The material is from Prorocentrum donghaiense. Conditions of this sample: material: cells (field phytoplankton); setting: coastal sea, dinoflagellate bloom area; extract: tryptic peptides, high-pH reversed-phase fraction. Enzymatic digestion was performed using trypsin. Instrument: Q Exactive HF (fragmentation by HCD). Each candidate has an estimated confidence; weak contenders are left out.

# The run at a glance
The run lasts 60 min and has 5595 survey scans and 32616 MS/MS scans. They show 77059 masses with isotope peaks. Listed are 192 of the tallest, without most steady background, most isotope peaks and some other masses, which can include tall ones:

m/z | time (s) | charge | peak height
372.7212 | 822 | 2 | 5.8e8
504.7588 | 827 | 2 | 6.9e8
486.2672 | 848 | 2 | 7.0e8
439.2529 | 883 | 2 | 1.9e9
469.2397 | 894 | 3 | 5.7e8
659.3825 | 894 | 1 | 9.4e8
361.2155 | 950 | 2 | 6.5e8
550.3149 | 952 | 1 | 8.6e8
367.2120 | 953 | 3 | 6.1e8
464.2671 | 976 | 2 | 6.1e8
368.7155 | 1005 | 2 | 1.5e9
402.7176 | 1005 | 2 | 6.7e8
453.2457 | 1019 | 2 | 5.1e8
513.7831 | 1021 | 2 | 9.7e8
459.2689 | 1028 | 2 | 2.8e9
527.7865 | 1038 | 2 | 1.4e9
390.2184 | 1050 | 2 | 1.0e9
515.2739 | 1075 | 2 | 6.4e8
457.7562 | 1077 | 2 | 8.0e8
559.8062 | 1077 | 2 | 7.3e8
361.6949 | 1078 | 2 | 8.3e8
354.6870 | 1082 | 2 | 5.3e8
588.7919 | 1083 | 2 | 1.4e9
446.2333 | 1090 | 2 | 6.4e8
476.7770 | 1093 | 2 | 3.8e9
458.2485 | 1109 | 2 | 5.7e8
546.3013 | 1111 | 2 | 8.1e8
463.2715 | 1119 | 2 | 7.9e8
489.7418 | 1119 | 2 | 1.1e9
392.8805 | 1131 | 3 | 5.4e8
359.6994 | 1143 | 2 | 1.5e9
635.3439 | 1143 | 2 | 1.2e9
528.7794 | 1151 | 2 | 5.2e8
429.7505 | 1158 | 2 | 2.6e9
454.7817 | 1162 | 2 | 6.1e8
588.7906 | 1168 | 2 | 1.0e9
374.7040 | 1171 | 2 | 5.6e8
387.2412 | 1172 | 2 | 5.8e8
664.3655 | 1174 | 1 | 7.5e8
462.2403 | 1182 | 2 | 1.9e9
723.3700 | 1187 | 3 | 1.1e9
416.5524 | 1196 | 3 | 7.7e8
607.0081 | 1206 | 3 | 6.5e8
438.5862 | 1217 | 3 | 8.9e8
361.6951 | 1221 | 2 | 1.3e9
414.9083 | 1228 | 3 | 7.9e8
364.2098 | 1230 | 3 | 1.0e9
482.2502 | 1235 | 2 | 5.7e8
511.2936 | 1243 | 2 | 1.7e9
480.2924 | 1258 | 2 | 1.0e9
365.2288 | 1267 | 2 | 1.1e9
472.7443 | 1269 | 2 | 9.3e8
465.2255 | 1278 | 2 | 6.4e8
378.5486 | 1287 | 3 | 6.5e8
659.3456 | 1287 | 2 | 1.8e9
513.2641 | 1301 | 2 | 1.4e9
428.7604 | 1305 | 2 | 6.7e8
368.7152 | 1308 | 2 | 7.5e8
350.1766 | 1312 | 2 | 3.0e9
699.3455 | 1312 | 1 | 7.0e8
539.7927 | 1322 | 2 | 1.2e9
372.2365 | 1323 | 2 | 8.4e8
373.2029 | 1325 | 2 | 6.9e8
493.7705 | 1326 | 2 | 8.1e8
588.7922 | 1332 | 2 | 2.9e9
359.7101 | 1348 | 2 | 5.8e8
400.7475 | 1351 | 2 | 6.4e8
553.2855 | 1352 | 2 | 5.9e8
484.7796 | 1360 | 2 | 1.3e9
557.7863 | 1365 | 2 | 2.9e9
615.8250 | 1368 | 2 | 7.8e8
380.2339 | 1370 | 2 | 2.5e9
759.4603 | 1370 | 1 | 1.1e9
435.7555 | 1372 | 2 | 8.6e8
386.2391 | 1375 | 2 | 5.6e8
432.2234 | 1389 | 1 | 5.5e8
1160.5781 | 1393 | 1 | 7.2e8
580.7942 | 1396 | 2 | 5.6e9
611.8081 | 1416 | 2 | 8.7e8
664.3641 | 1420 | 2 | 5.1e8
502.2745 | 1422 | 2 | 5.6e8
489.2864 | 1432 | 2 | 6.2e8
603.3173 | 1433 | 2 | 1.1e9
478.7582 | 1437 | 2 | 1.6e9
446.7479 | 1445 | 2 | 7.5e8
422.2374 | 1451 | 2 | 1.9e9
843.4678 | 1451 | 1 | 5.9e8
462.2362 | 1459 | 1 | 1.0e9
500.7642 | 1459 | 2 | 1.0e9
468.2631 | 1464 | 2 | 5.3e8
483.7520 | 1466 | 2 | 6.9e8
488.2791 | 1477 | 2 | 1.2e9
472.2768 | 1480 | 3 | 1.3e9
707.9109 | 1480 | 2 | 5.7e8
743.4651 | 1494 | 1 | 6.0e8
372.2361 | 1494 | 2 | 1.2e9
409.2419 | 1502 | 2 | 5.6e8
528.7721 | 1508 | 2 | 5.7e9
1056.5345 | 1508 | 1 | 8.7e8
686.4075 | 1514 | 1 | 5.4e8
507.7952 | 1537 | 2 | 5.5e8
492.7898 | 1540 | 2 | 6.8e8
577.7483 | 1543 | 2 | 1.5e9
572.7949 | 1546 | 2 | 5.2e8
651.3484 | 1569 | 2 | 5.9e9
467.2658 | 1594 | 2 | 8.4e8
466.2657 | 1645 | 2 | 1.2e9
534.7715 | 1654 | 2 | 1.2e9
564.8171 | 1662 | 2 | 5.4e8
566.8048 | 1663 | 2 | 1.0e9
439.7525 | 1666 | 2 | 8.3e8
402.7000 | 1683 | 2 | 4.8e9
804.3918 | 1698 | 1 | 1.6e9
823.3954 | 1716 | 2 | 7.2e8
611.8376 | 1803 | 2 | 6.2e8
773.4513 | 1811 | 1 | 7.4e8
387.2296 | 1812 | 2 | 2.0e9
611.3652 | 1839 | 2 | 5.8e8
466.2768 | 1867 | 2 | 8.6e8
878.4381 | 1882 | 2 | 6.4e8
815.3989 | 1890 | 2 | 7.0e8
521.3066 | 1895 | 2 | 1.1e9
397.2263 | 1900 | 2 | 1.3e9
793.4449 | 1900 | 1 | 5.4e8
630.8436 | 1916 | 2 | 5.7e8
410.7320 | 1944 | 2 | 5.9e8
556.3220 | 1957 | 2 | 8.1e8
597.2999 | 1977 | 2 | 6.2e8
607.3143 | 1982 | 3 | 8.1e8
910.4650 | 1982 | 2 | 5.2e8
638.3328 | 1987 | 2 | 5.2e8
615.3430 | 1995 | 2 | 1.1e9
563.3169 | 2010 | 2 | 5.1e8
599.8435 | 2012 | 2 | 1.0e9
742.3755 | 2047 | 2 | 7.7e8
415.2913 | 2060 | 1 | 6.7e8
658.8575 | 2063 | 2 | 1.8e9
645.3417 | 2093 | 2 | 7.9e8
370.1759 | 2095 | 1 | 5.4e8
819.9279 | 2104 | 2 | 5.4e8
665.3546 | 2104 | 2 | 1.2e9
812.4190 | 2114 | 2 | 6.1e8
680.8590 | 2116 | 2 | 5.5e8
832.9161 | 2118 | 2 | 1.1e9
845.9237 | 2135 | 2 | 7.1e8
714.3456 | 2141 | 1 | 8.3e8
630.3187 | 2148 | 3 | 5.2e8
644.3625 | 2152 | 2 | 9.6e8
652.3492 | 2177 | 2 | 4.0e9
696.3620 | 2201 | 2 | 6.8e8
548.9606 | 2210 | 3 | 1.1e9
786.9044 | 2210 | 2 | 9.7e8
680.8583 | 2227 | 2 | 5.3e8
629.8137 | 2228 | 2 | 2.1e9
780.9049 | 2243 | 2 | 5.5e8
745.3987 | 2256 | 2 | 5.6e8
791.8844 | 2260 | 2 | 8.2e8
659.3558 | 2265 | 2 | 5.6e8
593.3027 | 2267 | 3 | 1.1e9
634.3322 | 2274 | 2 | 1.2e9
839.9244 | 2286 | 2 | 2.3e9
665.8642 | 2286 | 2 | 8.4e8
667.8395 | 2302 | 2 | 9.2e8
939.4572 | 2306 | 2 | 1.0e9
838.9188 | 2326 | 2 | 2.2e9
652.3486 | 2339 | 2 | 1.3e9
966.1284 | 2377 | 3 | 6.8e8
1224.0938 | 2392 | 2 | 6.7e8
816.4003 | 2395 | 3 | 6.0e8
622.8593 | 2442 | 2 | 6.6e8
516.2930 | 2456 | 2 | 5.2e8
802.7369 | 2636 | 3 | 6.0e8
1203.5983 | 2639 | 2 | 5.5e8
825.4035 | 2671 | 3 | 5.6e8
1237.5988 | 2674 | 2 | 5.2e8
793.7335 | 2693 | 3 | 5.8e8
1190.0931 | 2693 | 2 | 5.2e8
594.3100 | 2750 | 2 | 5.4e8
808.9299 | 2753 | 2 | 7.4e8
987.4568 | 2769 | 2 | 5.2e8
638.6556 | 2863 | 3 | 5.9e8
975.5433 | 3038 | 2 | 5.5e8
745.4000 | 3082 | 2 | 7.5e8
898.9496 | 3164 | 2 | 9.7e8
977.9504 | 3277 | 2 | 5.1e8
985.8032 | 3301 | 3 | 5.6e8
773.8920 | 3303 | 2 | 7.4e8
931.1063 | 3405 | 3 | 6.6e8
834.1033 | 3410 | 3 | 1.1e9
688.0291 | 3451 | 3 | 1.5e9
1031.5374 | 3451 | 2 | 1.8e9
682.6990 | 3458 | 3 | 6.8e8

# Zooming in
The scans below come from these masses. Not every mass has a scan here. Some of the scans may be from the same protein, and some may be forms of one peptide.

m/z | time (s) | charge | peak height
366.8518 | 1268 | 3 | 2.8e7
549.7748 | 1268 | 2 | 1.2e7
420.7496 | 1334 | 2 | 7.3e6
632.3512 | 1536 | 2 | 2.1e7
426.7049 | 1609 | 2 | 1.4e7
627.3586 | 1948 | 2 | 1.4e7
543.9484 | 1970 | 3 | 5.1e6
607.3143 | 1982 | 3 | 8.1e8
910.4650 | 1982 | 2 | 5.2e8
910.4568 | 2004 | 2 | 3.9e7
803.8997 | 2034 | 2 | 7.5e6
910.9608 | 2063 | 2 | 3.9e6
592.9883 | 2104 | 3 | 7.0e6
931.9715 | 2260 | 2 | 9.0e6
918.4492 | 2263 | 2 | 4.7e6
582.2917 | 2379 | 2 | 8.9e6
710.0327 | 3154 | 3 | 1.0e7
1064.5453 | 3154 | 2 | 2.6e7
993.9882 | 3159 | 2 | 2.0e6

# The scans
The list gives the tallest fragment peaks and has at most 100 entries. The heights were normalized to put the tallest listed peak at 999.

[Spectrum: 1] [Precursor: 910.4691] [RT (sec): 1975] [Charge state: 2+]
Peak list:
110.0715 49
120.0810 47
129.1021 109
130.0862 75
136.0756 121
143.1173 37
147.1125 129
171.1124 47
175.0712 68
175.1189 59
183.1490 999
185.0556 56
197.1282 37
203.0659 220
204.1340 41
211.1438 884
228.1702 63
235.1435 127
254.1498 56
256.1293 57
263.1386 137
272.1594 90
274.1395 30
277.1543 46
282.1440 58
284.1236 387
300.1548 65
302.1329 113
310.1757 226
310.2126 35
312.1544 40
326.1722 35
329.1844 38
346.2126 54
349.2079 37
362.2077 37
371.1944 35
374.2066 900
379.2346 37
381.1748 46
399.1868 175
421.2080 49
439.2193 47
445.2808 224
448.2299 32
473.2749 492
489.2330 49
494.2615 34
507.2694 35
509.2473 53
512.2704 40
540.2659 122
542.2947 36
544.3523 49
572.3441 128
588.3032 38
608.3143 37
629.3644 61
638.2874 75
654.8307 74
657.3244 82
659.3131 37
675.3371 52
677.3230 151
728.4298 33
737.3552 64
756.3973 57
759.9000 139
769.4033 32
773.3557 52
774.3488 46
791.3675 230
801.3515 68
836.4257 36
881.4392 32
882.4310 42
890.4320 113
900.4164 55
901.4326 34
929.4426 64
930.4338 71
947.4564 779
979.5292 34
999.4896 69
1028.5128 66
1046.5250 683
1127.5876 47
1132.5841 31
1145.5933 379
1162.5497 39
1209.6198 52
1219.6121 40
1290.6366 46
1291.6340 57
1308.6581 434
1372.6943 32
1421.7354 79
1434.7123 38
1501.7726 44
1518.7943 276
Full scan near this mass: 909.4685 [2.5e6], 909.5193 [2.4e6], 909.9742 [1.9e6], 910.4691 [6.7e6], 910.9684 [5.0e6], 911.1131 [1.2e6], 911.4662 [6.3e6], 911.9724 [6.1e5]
Rank 1: DSVPIYVVGVNHTEYK
Match confidence: 99%
Protein: Glyceraldehyde-3-phosphate dehydrogenase (PCOR1329_LOCUS36024, A0ABN9T6D3, Prorocentrum cordatum)
Assignments: [(110.0715, "Imm-H"), (129.1021, "y1-H2O"), (130.0862, "y1-NH3"), (136.0756, "Imm-Y"), (147.1125, "y1"), (175.0712, "a2"), (183.1490, "internal PI-CO"), (185.0556, "b2-H2O"), (197.1282, "internal VP"), (203.0659, "b2"), (211.1438, "internal PI"), (235.1435, "internal YV-CO"), (263.1386, "internal YV"), (274.1395, "a3"), (277.1543, "internal IY"), (284.1236, "b3-H2O"), (302.1329, "b3"), (310.1757, "y2"), (310.2126, "internal VPI"), (362.2077, "internal YVV"), (371.1944, "a4"), (374.2066, "internal PIY"), (381.1748, "b4-H2O"), (399.1868, "b4"), (421.2080, "y3-H2O"), (439.2193, "y3"), (473.2749, "internal VPIY"), (494.2615, "b5-H2O"), (512.2704, "b5"), (540.2659, "y4"), (572.3441, "internal PIYVV"), (629.3644, "internal PIYVVG"), (654.8307, "y11²⁺"), (657.3244, "b6-H2O"), (659.3131, "y5-H2O"), (675.3371, "b6"), (677.3230, "y5"), (756.3973, "b7-H2O"), (759.9000, "y13²⁺"), (773.3557, "y6-H2O"), (791.3675, "y6"), (890.4320, "y7"), (929.4426, "y8-H2O"), (930.4338, "y8-NH3"), (947.4564, "y8"), (1028.5128, "y9-H2O"), (1046.5250, "y9"), (1127.5876, "y10-H2O"), (1145.5933, "y10"), (1290.6366, "y11-H2O"), (1291.6340, "y11-NH3"), (1308.6581, "y11"), (1421.7354, "y12"), (1501.7726, "y13-NH3"), (1518.7943, "y13")]

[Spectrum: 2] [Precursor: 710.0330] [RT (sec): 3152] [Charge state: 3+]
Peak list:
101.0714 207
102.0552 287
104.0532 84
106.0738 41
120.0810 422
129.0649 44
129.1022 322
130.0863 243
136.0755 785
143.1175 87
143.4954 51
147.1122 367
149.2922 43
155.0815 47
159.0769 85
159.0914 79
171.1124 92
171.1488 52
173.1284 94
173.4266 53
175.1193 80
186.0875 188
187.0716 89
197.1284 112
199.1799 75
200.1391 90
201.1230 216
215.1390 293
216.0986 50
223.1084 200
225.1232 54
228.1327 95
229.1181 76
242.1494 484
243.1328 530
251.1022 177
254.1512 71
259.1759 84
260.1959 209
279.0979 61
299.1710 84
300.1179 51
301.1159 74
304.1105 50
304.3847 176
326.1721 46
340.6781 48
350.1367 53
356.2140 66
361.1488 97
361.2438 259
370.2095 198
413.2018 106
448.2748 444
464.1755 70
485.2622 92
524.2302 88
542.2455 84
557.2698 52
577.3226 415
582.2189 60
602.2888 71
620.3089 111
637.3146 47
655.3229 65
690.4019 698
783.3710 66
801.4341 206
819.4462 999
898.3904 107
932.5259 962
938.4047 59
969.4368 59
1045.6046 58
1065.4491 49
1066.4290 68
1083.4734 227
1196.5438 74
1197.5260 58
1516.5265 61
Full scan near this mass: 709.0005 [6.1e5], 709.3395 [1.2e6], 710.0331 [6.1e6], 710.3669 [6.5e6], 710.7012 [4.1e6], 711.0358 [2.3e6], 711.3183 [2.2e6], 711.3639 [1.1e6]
Rank 1: AGIQSYYDANILELESTIK
Match confidence: 99%
Protein: AAA+ ATPase domain-containing protein (PCOR1329_LOCUS61818, A0ABN9VZQ6, Prorocentrum cordatum)
Assignments: [(101.0714, "a2"), (102.0552, "Imm-E"), (129.0649, "b2"), (129.1022, "y1-H2O"), (130.0863, "y1-NH3"), (136.0755, "Imm-Y"), (143.1175, "internal GI-CO"), (147.1122, "y1"), (159.0769, "internal DA-CO"), (171.1124, "internal GI"), (186.0875, "internal AN"), (187.0716, "internal DA"), (197.1284, "internal TI-H2O"), (200.1391, "internal NI-CO"), (215.1390, "internal TI"), (216.0986, "internal QS"), (223.1084, "internal SY-CO"), (225.1232, "internal LE-H2O"), (228.1327, "internal NI"), (242.1494, "b3"), (243.1328, "internal LE"), (251.1022, "internal SY"), (260.1959, "y2"), (279.0979, "internal YD"), (299.1710, "internal GIQ"), (301.1159, "internal DAN"), (350.1367, "internal YDA"), (361.2438, "y3"), (370.2095, "b4"), (448.2748, "y4"), (464.1755, "internal YDAN"), (485.2622, "internal LELE"), (577.3226, "y5"), (602.2888, "b6-H2O"), (620.3089, "b6"), (690.4019, "y6"), (783.3710, "b7"), (801.4341, "y7-H2O"), (819.4462, "y7"), (898.3904, "b8"), (932.5259, "y8"), (969.4368, "b9"), (1045.6046, "y9"), (1065.4491, "b10-H2O"), (1066.4290, "b10-NH3"), (1083.4734, "b10"), (1196.5438, "b11")]

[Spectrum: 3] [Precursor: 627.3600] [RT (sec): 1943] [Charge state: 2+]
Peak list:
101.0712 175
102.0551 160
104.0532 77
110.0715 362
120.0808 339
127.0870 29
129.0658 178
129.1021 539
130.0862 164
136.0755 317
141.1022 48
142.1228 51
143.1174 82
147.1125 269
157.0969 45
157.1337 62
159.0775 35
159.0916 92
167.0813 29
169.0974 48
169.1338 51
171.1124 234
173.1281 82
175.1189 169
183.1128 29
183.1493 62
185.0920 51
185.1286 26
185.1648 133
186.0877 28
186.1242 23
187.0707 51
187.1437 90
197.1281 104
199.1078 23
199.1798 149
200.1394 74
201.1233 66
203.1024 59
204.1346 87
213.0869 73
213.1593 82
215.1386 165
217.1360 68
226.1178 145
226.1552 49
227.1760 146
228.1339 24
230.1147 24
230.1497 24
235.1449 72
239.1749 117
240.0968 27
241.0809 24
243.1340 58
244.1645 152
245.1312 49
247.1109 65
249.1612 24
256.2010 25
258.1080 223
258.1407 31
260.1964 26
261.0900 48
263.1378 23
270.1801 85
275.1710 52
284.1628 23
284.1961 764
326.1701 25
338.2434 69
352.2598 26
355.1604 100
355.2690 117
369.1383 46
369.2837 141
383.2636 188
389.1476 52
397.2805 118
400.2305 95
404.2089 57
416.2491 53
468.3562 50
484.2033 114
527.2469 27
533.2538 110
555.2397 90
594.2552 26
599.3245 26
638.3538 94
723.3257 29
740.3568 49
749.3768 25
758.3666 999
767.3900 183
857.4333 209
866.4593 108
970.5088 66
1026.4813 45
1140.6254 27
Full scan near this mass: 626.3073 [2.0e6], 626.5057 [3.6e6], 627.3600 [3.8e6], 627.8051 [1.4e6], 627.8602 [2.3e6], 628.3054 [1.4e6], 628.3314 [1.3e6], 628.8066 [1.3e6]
Rank 1: IGLLVPQEEAGK
Match confidence: 99%
Protein: K Homology domain-containing protein (PCOR1329_LOCUS46935, A0ABN9UCT8, Prorocentrum cordatum)
Assignments: [(101.0712, "Imm-Q"), (102.0551, "Imm-E"), (129.1021, "y1-H2O"), (130.0862, "y1-NH3"), (143.1174, "a2"), (147.1125, "y1"), (171.1124, "b2"), (186.1242, "y2-H2O"), (204.1346, "y2"), (240.0968, "internal EAG-H2O"), (256.2010, "a3"), (258.1080, "internal EAG"), (258.1407, "y3-NH3"), (275.1710, "y3"), (284.1961, "b3"), (355.1604, "internal PQE"), (369.2837, "a4"), (383.2636, "internal GLLV"), (397.2805, "b4"), (404.2089, "y4"), (484.2033, "internal PQEE"), (533.2538, "y5"), (555.2397, "internal PQEEA"), (740.3568, "y7-H2O"), (758.3666, "y7"), (857.4333, "y8"), (1140.6254, "y11")]

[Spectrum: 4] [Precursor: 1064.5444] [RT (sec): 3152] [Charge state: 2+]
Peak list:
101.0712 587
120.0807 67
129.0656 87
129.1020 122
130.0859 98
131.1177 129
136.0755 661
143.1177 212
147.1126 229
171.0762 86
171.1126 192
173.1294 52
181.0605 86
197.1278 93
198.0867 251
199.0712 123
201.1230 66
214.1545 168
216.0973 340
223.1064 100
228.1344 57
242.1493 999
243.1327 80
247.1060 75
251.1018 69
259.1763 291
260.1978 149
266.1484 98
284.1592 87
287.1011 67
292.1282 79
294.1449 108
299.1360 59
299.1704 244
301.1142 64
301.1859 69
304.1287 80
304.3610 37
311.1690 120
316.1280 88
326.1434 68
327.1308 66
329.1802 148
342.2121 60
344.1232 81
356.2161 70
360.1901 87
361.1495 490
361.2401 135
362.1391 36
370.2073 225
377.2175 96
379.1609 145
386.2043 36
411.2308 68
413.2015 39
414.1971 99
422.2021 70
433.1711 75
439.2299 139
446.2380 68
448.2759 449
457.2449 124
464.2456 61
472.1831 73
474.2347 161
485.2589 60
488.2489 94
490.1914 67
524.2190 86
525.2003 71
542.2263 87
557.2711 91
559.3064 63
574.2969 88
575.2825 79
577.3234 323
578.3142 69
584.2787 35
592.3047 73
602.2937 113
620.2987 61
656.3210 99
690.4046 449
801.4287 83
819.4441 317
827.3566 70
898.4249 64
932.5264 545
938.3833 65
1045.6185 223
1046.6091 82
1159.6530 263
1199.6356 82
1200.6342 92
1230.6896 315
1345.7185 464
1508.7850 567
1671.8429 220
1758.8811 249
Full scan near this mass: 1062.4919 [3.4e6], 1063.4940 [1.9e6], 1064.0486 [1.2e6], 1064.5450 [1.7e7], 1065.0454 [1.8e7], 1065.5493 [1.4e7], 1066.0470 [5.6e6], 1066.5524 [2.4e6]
Same neutral mass as scan 2, in a different charge state and at about the same time. The peaks in common include that scan's y2, y3, y4, y5, y6, y7, y8 and y9.
Rank 1: AGIQSYYDANILELESTIK
Match confidence: 99%
Protein: AAA+ ATPase domain-containing protein (PCOR1329_LOCUS61818, A0ABN9VZQ6, Prorocentrum cordatum)
Assignments: [(101.0712, "a2"), (129.0656, "b2"), (129.1020, "y1-H2O"), (130.0859, "y1-NH3"), (136.0755, "Imm-Y"), (143.1177, "internal GI-CO"), (147.1126, "y1"), (171.1126, "internal GI"), (198.0867, "internal QS-H2O"), (214.1545, "a3"), (216.0973, "internal QS"), (223.1064, "internal SY-CO"), (228.1344, "internal NI"), (242.1493, "b3"), (243.1327, "internal LE"), (251.1018, "internal SY"), (260.1978, "y2"), (299.1360, "internal YY-CO"), (299.1704, "internal GIQ"), (301.1142, "internal DAN"), (311.1690, "internal IQS-H2O"), (327.1308, "internal YY"), (329.1802, "internal IQS"), (342.2121, "a4"), (356.2161, "internal ILE"), (361.1495, "internal QSY-H2O"), (361.2401, "y3"), (370.2073, "b4"), (379.1609, "internal QSY"), (386.2043, "internal GIQS"), (414.1971, "internal DANI"), (439.2299, "b5-H2O"), (448.2759, "y4"), (457.2449, "b5"), (485.2589, "internal LELE"), (542.2263, "internal QSYY"), (559.3064, "y5-H2O"), (577.3234, "y5"), (592.3047, "a6"), (602.2937, "b6-H2O"), (620.2987, "b6"), (690.4046, "y6"), (801.4287, "y7-H2O"), (819.4441, "y7"), (932.5264, "y8"), (1045.6185, "y9"), (1159.6530, "y10"), (1230.6896, "y11"), (1345.7185, "y12"), (1508.7850, "y13"), (1671.8429, "y14"), (1758.8811, "y15")]

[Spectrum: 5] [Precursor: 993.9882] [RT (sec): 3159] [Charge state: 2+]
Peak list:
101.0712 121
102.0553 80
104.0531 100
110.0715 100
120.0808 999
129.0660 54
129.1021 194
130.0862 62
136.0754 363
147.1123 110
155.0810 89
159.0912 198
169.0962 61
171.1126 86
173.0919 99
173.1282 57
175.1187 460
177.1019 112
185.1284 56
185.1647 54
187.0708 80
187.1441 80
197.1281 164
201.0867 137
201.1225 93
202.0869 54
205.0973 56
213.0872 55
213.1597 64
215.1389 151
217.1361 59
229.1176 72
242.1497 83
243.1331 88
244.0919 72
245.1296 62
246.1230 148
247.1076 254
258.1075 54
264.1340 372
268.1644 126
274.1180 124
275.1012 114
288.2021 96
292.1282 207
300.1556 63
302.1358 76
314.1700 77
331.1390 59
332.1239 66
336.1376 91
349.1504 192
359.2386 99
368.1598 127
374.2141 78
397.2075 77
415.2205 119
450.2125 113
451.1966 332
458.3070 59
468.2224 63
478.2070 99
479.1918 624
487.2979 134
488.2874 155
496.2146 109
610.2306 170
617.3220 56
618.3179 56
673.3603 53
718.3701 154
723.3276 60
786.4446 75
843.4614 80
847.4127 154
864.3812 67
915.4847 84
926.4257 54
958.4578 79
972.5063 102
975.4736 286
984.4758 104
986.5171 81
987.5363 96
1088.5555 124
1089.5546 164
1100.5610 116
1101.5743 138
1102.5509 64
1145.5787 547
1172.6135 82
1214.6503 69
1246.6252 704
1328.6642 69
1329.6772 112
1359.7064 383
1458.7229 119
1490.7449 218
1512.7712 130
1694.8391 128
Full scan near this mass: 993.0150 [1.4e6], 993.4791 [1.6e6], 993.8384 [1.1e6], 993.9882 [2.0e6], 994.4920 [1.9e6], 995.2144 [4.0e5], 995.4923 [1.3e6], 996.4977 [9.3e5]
Rank 1: QYGFMLTGLQETEEALR picked at isotope +1
Match confidence: 99%
Protein: Photolyase/cryptochrome alpha/beta domain-containing protein (PCOR1329_LOCUS62781, A0ABN9W024, Prorocentrum cordatum)
Assignments: [(101.0712, "a1"), (102.0553, "Imm-E"), (104.0531, "Imm-M"), (120.0808, "Imm-F"), (136.0754, "Imm-Y"), (171.1126, "internal GL"), (173.0919, "internal EA-CO"), (175.1187, "y1"), (177.1019, "internal GF-CO"), (185.1284, "internal AL"), (187.1441, "internal LT-CO"), (197.1281, "internal LT-H2O"), (201.0867, "internal EA"), (205.0973, "internal GF"), (215.1389, "internal LT"), (217.1361, "internal ML-CO"), (242.1497, "internal LQ"), (245.1296, "internal ML"), (258.1075, "internal QE"), (264.1340, "a2"), (274.1180, "b2-H2O"), (275.1012, "b2-NH3"), (288.2021, "y2"), (292.1282, "b2"), (314.1700, "internal EAL"), (331.1390, "b3-H2O"), (332.1239, "b3-NH3"), (336.1376, "internal GFM"), (349.1504, "b3"), (359.2386, "y3"), (368.1598, "internal YGF"), (468.2224, "a4"), (478.2070, "b4-H2O"), (479.1918, "b4-NH3"), (496.2146, "b4"), (610.2306, "b5-NH3"), (617.3220, "y5"), (718.3701, "y6"), (847.4127, "y7"), (975.4736, "y8"), (984.4758, "p-H2O²⁺"), (1088.5555, "y9"), (1089.5546, "y9 M+1"), (1145.5787, "y10"), (1246.6252, "y11"), (1359.7064, "y12"), (1490.7449, "y13"), (1694.8391, "y15")]

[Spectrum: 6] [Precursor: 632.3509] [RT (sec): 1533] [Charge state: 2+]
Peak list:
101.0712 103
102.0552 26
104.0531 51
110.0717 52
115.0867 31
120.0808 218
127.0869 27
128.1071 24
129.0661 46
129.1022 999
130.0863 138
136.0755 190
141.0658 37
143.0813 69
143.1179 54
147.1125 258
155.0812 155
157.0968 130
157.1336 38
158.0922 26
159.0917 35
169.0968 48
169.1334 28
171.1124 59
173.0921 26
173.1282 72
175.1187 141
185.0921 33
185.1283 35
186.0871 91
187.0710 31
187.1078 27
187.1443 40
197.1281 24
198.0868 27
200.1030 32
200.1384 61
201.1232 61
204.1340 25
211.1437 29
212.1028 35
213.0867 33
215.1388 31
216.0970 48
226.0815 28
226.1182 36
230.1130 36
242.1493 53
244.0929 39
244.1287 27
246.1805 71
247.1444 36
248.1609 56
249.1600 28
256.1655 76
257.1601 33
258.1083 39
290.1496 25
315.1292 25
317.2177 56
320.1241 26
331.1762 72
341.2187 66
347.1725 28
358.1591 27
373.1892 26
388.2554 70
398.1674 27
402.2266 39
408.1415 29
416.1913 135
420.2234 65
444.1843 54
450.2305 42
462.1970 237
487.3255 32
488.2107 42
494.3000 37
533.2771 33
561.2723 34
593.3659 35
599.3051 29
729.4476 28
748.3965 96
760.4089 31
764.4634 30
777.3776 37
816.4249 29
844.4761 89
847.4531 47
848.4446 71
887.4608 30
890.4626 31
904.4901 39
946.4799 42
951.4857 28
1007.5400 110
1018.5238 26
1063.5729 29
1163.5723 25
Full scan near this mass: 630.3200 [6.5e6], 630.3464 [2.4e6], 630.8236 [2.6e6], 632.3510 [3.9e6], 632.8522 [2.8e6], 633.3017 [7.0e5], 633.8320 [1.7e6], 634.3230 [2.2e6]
Rank 1: not identified

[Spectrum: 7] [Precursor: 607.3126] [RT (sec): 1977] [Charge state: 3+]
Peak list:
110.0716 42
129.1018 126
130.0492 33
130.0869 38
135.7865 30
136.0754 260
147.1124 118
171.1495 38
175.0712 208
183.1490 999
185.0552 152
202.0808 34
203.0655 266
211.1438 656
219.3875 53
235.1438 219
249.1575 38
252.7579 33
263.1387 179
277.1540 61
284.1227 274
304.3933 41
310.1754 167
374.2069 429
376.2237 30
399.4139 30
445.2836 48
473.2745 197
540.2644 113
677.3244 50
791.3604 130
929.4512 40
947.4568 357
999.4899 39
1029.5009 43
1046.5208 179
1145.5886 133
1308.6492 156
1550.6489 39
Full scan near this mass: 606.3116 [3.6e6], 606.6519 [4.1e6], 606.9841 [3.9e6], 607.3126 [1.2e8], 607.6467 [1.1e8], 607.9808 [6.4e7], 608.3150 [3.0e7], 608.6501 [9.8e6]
Same neutral mass as scan 1, in a different charge state and at about the same time. Shared peaks include that scan's y2, y4, y5, y6, y8, y9, y10 and y11.
Rank 1: DSVPIYVVGVNHTEYK
Match confidence: 99%
Protein: Glyceraldehyde-3-phosphate dehydrogenase (PCOR1329_LOCUS36024, A0ABN9T6D3, Prorocentrum cordatum)
Assignments: [(110.0716, "Imm-H"), (129.1018, "y1-H2O"), (130.0869, "y1-NH3"), (136.0754, "Imm-Y"), (147.1124, "y1"), (175.0712, "a2"), (183.1490, "internal PI-CO"), (185.0552, "b2-H2O"), (203.0655, "b2"), (211.1438, "internal PI"), (235.1438, "internal YV-CO"), (249.1575, "internal IY-CO"), (263.1387, "internal YV"), (277.1540, "internal IY"), (284.1227, "b3-H2O"), (310.1754, "y2"), (374.2069, "internal PIY"), (376.2237, "internal IYV"), (473.2745, "internal VPIY"), (540.2644, "y4"), (677.3244, "y5"), (791.3604, "y6"), (929.4512, "y8-H2O"), (947.4568, "y8"), (1029.5009, "y9-NH3"), (1046.5208, "y9"), (1145.5886, "y10"), (1308.6492, "y11")]

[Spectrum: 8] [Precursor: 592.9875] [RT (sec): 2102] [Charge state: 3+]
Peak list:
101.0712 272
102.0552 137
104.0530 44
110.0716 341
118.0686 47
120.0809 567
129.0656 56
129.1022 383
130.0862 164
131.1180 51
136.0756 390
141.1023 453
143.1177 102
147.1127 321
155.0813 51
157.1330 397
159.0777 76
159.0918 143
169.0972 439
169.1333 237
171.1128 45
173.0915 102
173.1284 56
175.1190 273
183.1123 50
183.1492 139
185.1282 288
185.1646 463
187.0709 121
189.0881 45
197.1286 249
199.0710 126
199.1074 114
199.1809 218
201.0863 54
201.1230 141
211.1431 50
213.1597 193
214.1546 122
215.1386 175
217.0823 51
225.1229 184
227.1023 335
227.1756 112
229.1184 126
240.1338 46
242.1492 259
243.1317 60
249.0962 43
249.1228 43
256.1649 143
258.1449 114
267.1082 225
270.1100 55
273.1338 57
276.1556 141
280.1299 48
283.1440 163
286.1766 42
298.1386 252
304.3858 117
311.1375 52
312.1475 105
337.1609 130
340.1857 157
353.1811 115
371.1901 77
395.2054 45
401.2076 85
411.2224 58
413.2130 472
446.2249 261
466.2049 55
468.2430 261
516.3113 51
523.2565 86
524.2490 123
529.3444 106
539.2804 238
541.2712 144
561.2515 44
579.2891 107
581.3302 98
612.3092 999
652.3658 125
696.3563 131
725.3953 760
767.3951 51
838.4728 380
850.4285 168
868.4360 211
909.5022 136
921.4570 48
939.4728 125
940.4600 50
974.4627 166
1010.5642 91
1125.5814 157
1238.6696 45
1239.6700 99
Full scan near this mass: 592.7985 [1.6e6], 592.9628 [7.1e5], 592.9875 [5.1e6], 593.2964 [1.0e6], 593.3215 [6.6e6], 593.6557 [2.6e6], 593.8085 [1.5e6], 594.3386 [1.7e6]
Rank 1: APEIQIDTALIAQHEK
Match confidence: 98%
Protein: GTP-binding nuclear protein (PCOR1329_LOCUS83399, A0ABN9YB24, Prorocentrum cordatum)
Assignments: [(101.0712, "Imm-Q"), (102.0552, "Imm-E"), (110.0716, "Imm-H"), (129.1022, "y1-H2O"), (130.0862, "y1-NH3"), (141.1023, "a2"), (147.1127, "y1"), (169.0972, "b2"), (258.1449, "y2-H2O"), (276.1556, "y2"), (280.1299, "b3-H2O"), (286.1766, "internal TAL"), (298.1386, "b3"), (337.1609, "internal AQH"), (340.1857, "internal PEI"), (353.1811, "internal EIQ-H2O"), (371.1901, "internal EIQ"), (395.2054, "y3-H2O"), (411.2224, "b4"), (413.2130, "y3"), (466.2049, "internal AQHE"), (468.2430, "internal PEIQ"), (523.2565, "y4-H2O"), (524.2490, "y4-NH3"), (539.2804, "b5"), (541.2712, "y4"), (581.3302, "internal PEIQI"), (612.3092, "y5"), (652.3658, "b6"), (696.3563, "internal PEIQID"), (725.3953, "y6"), (767.3951, "b7"), (838.4728, "y7"), (850.4285, "b8-H2O"), (868.4360, "b8"), (909.5022, "y8"), (921.4570, "b9-H2O"), (939.4728, "b9"), (1010.5642, "y9"), (1125.5814, "y10"), (1238.6696, "y11")]

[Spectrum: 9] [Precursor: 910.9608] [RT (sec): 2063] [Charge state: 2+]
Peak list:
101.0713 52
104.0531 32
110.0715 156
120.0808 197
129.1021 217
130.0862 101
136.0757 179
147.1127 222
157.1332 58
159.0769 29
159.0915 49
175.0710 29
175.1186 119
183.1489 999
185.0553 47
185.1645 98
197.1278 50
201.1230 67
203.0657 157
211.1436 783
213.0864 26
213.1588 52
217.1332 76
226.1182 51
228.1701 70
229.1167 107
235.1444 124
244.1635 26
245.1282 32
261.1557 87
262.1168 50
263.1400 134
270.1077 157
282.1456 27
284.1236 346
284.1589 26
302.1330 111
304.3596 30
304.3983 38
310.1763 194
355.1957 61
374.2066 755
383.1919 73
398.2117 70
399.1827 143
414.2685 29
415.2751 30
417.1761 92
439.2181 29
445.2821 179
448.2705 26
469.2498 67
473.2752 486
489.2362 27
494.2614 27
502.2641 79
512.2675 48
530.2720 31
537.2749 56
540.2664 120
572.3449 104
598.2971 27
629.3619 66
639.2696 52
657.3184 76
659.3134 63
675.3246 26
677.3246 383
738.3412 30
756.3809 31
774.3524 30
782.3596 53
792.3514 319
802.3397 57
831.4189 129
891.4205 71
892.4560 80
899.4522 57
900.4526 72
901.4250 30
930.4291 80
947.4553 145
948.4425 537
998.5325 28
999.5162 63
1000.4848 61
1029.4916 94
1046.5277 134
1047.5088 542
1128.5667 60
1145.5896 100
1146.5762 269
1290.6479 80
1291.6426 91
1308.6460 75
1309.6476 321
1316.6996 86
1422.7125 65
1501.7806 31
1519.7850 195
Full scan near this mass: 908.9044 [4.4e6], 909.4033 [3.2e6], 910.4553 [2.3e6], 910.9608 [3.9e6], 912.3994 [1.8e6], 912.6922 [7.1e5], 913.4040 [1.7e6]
Against scan 1, the neutral mass is about 0.98 Da heavier. Recurring here: scan 1's b3, b4, b5, y1, y2, y3, y4 and y5. Moved by the same mass: scan 1's y6 to 792.3514, y7 to 891.4205, y8 to 948.4425, y9 to 1047.5088, y10 to 1146.5762.
Rank 1: DSVPIYVVGVN[Deamidated]HTEYK
Match confidence: 99%
Protein: Glyceraldehyde-3-phosphate dehydrogenase (PCOR1329_LOCUS36024, A0ABN9T6D3, Prorocentrum cordatum)
Assignments: [(110.0715, "Imm-H"), (129.1021, "y1-H2O"), (130.0862, "y1-NH3"), (136.0757, "Imm-Y"), (147.1127, "y1"), (175.0710, "a2"), (183.1489, "internal PI-CO"), (185.0553, "b2-H2O"), (197.1278, "internal VP"), (203.0657, "b2"), (211.1436, "internal PI"), (235.1444, "internal YV-CO"), (263.1400, "internal YV"), (284.1236, "b3-H2O"), (284.1589, "internal SVP"), (302.1330, "b3"), (310.1763, "y2"), (374.2066, "internal PIY"), (399.1827, "b4"), (439.2181, "y3"), (473.2752, "internal VPIY"), (494.2614, "b5-H2O"), (512.2675, "b5"), (540.2664, "y4"), (572.3449, "internal PIYVV"), (629.3619, "internal PIYVVG"), (657.3184, "b6-H2O"), (659.3134, "y5-H2O"), (677.3246, "y5"), (792.3514, "y6"), (891.4205, "y7"), (930.4291, "y8-H2O"), (948.4425, "y8"), (1029.4916, "y9-H2O"), (1047.5088, "y9"), (1128.5667, "y10-H2O"), (1146.5762, "y10"), (1291.6426, "y11-H2O"), (1309.6476, "y11"), (1422.7125, "y12"), (1501.7806, "y13-H2O"), (1519.7850, "y13")]

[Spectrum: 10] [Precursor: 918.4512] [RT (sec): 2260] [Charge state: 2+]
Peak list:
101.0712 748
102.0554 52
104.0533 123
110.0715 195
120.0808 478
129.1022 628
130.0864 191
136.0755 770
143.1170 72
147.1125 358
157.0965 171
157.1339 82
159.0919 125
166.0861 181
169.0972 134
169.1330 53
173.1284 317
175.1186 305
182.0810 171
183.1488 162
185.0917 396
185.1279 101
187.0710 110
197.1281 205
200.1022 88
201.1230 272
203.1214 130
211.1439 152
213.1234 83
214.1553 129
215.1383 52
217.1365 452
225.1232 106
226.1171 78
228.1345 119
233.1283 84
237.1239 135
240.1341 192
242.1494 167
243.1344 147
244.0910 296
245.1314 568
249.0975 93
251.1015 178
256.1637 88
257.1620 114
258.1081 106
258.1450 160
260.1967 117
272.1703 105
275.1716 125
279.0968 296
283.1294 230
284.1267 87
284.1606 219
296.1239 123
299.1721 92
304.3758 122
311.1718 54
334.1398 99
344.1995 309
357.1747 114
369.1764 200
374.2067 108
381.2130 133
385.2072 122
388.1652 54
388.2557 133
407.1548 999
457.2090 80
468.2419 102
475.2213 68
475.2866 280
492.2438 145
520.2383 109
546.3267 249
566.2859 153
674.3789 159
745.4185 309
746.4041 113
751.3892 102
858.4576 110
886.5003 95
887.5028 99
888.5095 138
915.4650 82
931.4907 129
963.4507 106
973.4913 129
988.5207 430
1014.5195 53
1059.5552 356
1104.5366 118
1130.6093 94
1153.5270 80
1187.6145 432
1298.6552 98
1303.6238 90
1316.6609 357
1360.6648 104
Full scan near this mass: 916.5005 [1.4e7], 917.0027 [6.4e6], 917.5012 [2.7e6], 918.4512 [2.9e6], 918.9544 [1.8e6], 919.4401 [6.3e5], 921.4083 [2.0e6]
Rank 1: YDQIEGAAGWAQASLQK
Match confidence: 99%
Protein: Photolyase/cryptochrome alpha/beta domain-containing protein (PCOR1329_LOCUS62781, A0ABN9W024, Prorocentrum cordatum)
Assignments: [(101.0712, "Imm-Q"), (102.0554, "Imm-E"), (129.1022, "y1-H2O"), (130.0864, "y1-NH3"), (136.0755, "Imm-Y"), (147.1125, "y1"), (159.0919, "Imm-W"), (200.1022, "internal GAA"), (251.1015, "a2"), (257.1620, "y2-H2O"), (258.1081, "internal EGA"), (258.1450, "y2-NH3"), (275.1716, "y2"), (279.0968, "b2"), (357.1747, "internal DQI"), (388.2557, "y3"), (407.1548, "b3"), (475.2866, "y4"), (492.2438, "a4"), (520.2383, "b4"), (546.3267, "y5"), (674.3789, "y6"), (745.4185, "y7"), (931.4907, "y8"), (988.5207, "y9"), (1059.5552, "y10"), (1187.6145, "y12"), (1298.6552, "y13-H2O"), (1316.6609, "y13")]

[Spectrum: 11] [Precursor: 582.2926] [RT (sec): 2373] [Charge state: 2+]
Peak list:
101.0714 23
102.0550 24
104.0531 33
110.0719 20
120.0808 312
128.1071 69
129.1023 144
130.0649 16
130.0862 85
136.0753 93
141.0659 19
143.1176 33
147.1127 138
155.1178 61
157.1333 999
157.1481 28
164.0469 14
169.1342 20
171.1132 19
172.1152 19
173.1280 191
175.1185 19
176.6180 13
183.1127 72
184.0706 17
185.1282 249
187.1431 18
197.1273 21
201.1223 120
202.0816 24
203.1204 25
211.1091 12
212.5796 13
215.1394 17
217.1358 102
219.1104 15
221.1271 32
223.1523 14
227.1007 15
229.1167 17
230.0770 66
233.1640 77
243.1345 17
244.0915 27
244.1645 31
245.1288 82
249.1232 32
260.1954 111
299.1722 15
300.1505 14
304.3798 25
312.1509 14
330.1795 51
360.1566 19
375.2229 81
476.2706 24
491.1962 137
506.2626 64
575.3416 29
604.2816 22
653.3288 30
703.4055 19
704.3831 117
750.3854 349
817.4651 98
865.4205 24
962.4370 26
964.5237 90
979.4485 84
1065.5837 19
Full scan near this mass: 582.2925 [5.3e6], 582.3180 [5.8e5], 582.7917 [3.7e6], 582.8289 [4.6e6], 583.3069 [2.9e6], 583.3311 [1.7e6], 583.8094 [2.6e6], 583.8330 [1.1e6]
Rank 1: AINDPFMDLK
Match confidence: 99%
Protein: Glyceraldehyde-3-phosphate dehydrogenase (PCOR1329_LOCUS36024, A0ABN9T6D3, Prorocentrum cordatum)
Assignments: [(104.0531, "Imm-M"), (120.0808, "Imm-F"), (129.1023, "y1-H2O"), (130.0862, "y1-NH3"), (147.1127, "y1"), (157.1333, "a2"), (185.1282, "b2"), (202.0816, "internal ND-CO"), (229.1167, "internal DL"), (230.0770, "internal ND"), (245.1288, "internal PF"), (260.1954, "y2"), (299.1722, "b3"), (360.1566, "internal DPF"), (375.2229, "y3"), (491.1962, "internal DPFM"), (506.2626, "y4"), (604.2816, "internal PFMDL"), (653.3288, "y5"), (750.3854, "y6"), (865.4205, "y7"), (962.4370, "y8-NH3"), (979.4485, "y8")]
Likely also present: VTFLEVDTLK (2+, m/z 582.83): b2 201.1223, y4 476.2706, y5 575.3416, y6 704.3831, y7 817.4651, y9 1065.5837

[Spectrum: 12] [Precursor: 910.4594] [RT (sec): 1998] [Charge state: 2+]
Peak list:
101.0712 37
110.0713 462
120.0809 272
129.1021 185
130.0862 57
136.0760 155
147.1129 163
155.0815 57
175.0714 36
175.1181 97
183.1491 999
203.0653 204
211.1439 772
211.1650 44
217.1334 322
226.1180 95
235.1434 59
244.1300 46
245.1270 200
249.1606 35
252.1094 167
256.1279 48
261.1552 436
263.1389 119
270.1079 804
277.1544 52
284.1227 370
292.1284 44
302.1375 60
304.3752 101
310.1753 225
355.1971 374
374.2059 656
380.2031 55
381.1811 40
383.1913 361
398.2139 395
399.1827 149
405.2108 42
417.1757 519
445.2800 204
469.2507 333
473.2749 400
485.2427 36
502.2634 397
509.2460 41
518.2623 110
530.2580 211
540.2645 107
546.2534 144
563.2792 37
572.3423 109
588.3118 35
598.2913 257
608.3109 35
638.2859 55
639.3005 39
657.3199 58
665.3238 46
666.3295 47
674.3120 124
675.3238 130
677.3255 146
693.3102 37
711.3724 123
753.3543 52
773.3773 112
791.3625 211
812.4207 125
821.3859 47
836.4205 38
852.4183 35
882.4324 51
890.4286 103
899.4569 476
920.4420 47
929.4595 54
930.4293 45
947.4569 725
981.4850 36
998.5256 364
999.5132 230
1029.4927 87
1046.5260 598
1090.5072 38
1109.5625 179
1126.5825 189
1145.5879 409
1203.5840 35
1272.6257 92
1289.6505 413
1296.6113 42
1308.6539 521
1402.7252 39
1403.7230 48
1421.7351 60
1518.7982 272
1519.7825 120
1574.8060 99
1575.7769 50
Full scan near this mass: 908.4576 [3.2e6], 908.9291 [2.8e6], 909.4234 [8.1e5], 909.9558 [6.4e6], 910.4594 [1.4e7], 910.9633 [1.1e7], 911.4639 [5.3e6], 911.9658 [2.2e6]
Same neutral mass as scan 7, at another charge and at about the same time. The peaks in common include scan 7's y2, y4, y5, y6, y8, y9, y10 and y11.
Rank 1: DSVPIYVVGVNHTEYK
Match confidence: 90%
Protein: Glyceraldehyde-3-phosphate dehydrogenase (PCOR1329_LOCUS36024, A0ABN9T6D3, Prorocentrum cordatum)
Assignments: [(110.0713, "Imm-H"), (129.1021, "y1-H2O"), (130.0862, "y1-NH3"), (136.0760, "Imm-Y"), (147.1129, "y1"), (175.0714, "a2"), (203.0653, "b2"), (284.1227, "b3-H2O"), (302.1375, "b3"), (310.1753, "y2"), (374.2059, "internal PIY"), (381.1811, "b4-H2O"), (399.1827, "b4"), (473.2749, "internal VPIY"), (540.2645, "y4"), (572.3423, "internal PIYVV"), (657.3199, "b6-H2O"), (675.3238, "b6"), (677.3255, "y5"), (711.3724, "y12²⁺"), (791.3625, "y6"), (890.4286, "y7"), (929.4595, "y8-H2O"), (930.4293, "y8-NH3"), (947.4569, "y8"), (1029.4927, "y9-NH3"), (1046.5260, "y9"), (1126.5825, "b11-NH3"), (1145.5879, "y10"), (1308.6539, "y11"), (1403.7230, "y12-H2O"), (1421.7351, "y12"), (1518.7982, "y13")]

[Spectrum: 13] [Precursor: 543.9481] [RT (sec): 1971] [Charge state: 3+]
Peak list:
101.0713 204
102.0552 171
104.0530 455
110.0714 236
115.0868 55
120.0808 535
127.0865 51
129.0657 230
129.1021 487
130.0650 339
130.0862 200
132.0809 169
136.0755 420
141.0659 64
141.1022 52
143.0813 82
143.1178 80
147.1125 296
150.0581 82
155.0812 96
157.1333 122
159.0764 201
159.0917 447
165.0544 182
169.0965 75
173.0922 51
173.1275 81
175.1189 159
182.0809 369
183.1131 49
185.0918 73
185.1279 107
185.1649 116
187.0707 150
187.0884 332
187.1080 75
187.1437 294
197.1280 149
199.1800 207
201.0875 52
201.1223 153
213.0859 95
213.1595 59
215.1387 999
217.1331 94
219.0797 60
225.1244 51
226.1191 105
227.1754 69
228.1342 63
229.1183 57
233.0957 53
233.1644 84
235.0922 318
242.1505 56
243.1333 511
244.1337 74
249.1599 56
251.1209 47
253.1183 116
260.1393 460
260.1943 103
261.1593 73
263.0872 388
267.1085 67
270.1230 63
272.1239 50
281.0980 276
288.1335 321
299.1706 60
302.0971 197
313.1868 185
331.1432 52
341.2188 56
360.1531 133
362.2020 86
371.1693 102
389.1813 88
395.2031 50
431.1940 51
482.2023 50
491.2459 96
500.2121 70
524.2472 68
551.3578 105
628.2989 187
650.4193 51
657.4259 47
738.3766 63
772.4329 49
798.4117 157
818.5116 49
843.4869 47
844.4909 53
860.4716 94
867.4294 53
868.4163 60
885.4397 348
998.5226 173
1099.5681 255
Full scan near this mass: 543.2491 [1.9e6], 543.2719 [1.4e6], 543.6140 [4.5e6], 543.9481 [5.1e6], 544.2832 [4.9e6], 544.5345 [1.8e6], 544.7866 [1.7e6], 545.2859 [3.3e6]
Rank 1: IETWTLSGLHETNK picked at isotope +1
Match confidence: 99%
Protein: Peptidase M16 C-terminal domain-containing protein (PCOR1329_LOCUS49299, A0ABN9UKN8, Prorocentrum cordatum)
Assignments: [(102.0552, "Imm-E"), (110.0714, "Imm-H"), (129.1021, "y1-H2O"), (130.0862, "y1-NH3"), (147.1125, "y1"), (159.0917, "Imm-W"), (173.0922, "y3-NH3²⁺"), (215.1387, "a2"), (225.1244, "b2-H2O"), (243.1333, "b2"), (261.1593, "y2"), (362.2020, "y3"), (371.1693, "internal TWT-H2O"), (389.1813, "internal TWT"), (395.2031, "internal SGLH"), (491.2459, "y4"), (628.2989, "y5"), (798.4117, "y7"), (867.4294, "y8-H2O"), (868.4163, "y8-NH3"), (885.4397, "y8"), (998.5226, "y9"), (1099.5681, "y10")]

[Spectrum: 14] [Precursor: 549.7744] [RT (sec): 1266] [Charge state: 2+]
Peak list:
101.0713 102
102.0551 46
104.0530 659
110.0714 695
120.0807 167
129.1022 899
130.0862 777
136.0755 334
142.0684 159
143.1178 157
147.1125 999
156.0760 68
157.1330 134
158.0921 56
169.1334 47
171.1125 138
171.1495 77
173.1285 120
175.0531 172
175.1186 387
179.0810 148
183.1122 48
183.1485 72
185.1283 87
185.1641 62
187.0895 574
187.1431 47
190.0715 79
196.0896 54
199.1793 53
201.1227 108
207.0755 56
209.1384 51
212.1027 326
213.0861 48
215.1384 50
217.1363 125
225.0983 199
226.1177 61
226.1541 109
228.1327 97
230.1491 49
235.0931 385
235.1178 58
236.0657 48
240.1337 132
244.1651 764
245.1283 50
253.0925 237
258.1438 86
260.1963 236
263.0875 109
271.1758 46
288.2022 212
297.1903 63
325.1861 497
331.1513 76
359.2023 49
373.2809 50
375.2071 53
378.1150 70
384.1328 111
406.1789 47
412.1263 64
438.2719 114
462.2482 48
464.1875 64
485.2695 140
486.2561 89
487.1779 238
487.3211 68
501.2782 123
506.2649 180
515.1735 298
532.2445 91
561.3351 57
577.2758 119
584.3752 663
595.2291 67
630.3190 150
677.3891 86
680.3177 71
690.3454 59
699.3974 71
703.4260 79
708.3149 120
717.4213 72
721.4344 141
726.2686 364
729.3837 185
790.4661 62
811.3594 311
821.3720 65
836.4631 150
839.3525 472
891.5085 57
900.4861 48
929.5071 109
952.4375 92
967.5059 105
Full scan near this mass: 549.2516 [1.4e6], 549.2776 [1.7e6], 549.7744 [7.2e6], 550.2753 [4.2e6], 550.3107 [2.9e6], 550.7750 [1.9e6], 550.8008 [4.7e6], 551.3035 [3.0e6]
Rank 1: MMDHPNIIK
Match confidence: 99%
Protein: Calmodulin (PCOR1329_LOCUS70533, A0ABN9WYF2, Prorocentrum cordatum)
Assignments: [(104.0530, "Imm-M"), (110.0714, "Imm-H"), (129.1022, "y1-H2O"), (130.0862, "y1-NH3"), (147.1125, "y1"), (212.1027, "internal PN"), (225.0983, "internal DH-CO"), (228.1327, "internal NI"), (235.0931, "a2"), (235.1178, "internal HP"), (244.1651, "y4²⁺"), (253.0925, "internal DH"), (260.1963, "y2"), (263.0875, "b2"), (325.1861, "internal PNI"), (373.2809, "y3"), (378.1150, "b3"), (384.1328, "internal MDH"), (438.2719, "internal PNII"), (462.2482, "internal HPNI"), (464.1875, "internal DHPN"), (487.1779, "a4"), (487.3211, "y4"), (515.1735, "b4"), (584.3752, "y5"), (721.4344, "y6"), (726.2686, "b6"), (811.3594, "a7"), (836.4631, "y7"), (839.3525, "b7"), (952.4375, "b8"), (967.5059, "y8")]

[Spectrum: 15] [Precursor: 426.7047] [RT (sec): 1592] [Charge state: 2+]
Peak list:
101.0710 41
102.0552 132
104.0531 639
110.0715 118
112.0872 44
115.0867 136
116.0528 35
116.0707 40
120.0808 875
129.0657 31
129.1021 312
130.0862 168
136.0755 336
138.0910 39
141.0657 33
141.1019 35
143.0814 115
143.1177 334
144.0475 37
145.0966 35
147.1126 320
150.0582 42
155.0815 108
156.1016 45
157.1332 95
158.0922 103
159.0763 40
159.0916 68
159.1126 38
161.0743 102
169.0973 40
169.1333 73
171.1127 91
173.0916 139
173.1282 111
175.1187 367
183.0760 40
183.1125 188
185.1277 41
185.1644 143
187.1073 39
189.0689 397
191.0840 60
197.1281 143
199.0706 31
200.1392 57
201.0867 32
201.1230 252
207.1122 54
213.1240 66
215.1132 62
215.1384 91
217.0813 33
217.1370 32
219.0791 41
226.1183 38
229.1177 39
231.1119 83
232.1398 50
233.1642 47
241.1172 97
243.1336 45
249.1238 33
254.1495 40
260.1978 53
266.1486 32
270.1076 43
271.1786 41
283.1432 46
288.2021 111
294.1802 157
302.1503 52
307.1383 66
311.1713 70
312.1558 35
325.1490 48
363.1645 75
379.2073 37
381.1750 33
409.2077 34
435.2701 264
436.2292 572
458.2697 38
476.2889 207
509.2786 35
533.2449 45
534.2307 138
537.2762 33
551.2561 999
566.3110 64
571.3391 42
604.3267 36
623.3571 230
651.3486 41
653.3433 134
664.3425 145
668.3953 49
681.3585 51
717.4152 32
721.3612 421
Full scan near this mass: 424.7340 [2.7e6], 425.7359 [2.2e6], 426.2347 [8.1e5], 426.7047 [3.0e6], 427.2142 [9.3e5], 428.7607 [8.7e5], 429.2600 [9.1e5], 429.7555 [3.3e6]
Rank 1: MGIN[Deamidated]GFGR
Match confidence: 99%
Protein: Glyceraldehyde-3-phosphate dehydrogenase (PCOR1329_LOCUS36024, A0ABN9T6D3, Prorocentrum cordatum)
Assignments: [(104.0531, "Imm-M"), (112.0872, "Imm-R-NH3"), (120.0808, "Imm-F"), (143.1177, "internal GI-CO"), (158.0922, "y1-NH3"), (161.0743, "a2"), (171.1127, "internal GI"), (175.1187, "y1"), (189.0689, "b2"), (201.1230, "internal IN[Deamidated]-CO"), (215.1132, "y2-NH3"), (229.1177, "internal IN[Deamidated]"), (232.1398, "y2"), (302.1503, "b3"), (379.2073, "y3"), (436.2292, "y4"), (534.2307, "y5-NH3"), (551.2561, "y5"), (664.3425, "y6"), (721.3612, "y7")]

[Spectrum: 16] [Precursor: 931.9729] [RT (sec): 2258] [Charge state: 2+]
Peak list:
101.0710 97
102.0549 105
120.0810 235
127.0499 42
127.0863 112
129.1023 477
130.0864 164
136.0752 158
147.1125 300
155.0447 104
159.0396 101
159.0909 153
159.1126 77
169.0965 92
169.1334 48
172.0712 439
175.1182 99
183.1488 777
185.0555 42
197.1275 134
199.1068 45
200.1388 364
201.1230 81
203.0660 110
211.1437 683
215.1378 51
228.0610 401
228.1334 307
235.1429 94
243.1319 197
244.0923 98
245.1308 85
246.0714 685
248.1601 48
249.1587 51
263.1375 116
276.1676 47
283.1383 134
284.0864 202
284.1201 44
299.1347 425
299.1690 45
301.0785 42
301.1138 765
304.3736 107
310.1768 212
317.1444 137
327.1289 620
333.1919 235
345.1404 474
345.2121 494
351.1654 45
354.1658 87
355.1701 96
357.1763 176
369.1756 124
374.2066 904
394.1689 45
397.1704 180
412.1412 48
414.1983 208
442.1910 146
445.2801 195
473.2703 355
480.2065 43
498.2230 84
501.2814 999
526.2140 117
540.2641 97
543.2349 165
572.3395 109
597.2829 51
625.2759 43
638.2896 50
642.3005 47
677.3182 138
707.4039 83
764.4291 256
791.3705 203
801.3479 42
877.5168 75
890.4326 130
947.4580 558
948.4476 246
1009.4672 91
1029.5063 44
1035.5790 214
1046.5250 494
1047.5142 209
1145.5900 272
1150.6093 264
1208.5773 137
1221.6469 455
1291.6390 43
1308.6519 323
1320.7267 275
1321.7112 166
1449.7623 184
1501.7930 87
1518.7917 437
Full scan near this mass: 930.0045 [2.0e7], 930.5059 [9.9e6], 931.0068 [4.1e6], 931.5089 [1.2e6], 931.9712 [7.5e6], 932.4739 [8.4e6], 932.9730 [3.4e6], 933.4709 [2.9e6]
Compared with scan 1, the neutral mass is about 43.01 Da heavier. Recurring here: that scan's y5, y6, y7, y8, y9, y10, y11 and y13. Shifted by that mass: that scan's b2 to 246.0714, b3 to 345.1404, b4 to 442.1910.
Rank 1: [Carbamyl]-DSVPIYVVGVNHTEYK
Match confidence: 90%
Protein: Glyceraldehyde-3-phosphate dehydrogenase (PCOR1329_LOCUS36024, A0ABN9T6D3, Prorocentrum cordatum)
Assignments: [(102.0549, "Imm-E"), (129.1023, "y1-H2O"), (130.0864, "y1-NH3"), (136.0752, "Imm-Y"), (147.1125, "y1"), (159.0396, "b1"), (228.0610, "b2-H2O"), (246.0714, "b2"), (310.1768, "y2"), (317.1444, "a3"), (327.1289, "b3-H2O"), (345.1404, "b3"), (374.2066, "internal PIY"), (414.1983, "a4"), (442.1910, "b4"), (540.2641, "y4"), (572.3395, "internal PIYVV"), (677.3182, "y5"), (791.3705, "y6"), (890.4326, "y7"), (947.4580, "y8"), (1029.5063, "y9-NH3"), (1046.5250, "y9"), (1145.5900, "y10"), (1291.6390, "y11-NH3"), (1308.6519, "y11"), (1518.7917, "y13")]

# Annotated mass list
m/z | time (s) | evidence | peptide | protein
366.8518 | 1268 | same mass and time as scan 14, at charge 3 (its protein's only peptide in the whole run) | MMDHPNIIK | Calmodulin (A0ABN9WYF2) (rests on one peptide)
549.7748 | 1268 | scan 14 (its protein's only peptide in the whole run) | MMDHPNIIK | Calmodulin (A0ABN9WYF2) (rests on one peptide)
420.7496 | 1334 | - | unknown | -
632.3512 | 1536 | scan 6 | unknown | -
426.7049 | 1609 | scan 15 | MGIN[Deamidated]GFGR | Glyceraldehyde-3-phosphate dehydrogenase (A0ABN9T6D3)
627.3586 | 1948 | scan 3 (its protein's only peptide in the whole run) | IGLLVPQEEAGK | K Homology domain-containing protein (A0ABN9UCT8) (rests on one peptide)
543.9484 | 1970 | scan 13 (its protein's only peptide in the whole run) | IETWTLSGLHETNK picked at isotope +1 | Peptidase M16 C-terminal domain-containing protein (A0ABN9UKN8) (rests on one peptide)
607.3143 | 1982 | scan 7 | DSVPIYVVGVNHTEYK | Glyceraldehyde-3-phosphate dehydrogenase (A0ABN9T6D3)
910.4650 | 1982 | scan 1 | DSVPIYVVGVNHTEYK | Glyceraldehyde-3-phosphate dehydrogenase (A0ABN9T6D3)
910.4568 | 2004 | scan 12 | DSVPIYVVGVNHTEYK | Glyceraldehyde-3-phosphate dehydrogenase (A0ABN9T6D3)
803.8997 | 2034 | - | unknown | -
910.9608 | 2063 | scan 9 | DSVPIYVVGVN[Deamidated]HTEYK | Glyceraldehyde-3-phosphate dehydrogenase (A0ABN9T6D3)
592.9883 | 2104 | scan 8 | APEIQIDTALIAQHEK | GTP-binding nuclear protein (A0ABN9YB24)
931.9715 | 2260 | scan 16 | [Carbamyl]-DSVPIYVVGVNHTEYK | Glyceraldehyde-3-phosphate dehydrogenase (A0ABN9T6D3)
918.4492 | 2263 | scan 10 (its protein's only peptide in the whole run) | YDQIEGAAGWAQASLQK | Photolyase/cryptochrome alpha/beta domain-containing protein (A0ABN9W024) (rests on one peptide)
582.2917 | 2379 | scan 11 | AINDPFMDLK | Glyceraldehyde-3-phosphate dehydrogenase (A0ABN9T6D3)
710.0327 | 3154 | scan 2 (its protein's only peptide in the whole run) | AGIQSYYDANILELESTIK | AAA+ ATPase domain-containing protein (A0ABN9VZQ6) (rests on one peptide)
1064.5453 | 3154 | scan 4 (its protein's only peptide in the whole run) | AGIQSYYDANILELESTIK | AAA+ ATPase domain-containing protein (A0ABN9VZQ6) (rests on one peptide)
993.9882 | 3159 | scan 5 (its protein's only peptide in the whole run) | QYGFMLTGLQETEEALR picked at isotope +1 | Photolyase/cryptochrome alpha/beta domain-containing protein (A0ABN9W024) (rests on one peptide)

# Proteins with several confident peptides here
- Scans 1, 7, 9, 11, 12, 15 and 16: 3 peptides of Glyceraldehyde-3-phosphate dehydrogenase (PCOR1329_LOCUS36024, A0ABN9T6D3, Prorocentrum cordatum). These scans cover residues 5-12, 31-40 and 130-145 of its 343 residues.
- Scans 5 and 10: 2 peptides of Photolyase/cryptochrome alpha/beta domain-containing protein (PCOR1329_LOCUS62781, A0ABN9W024, Prorocentrum cordatum). These scans cover residues 76-92 and 322-338 of its 448 residues.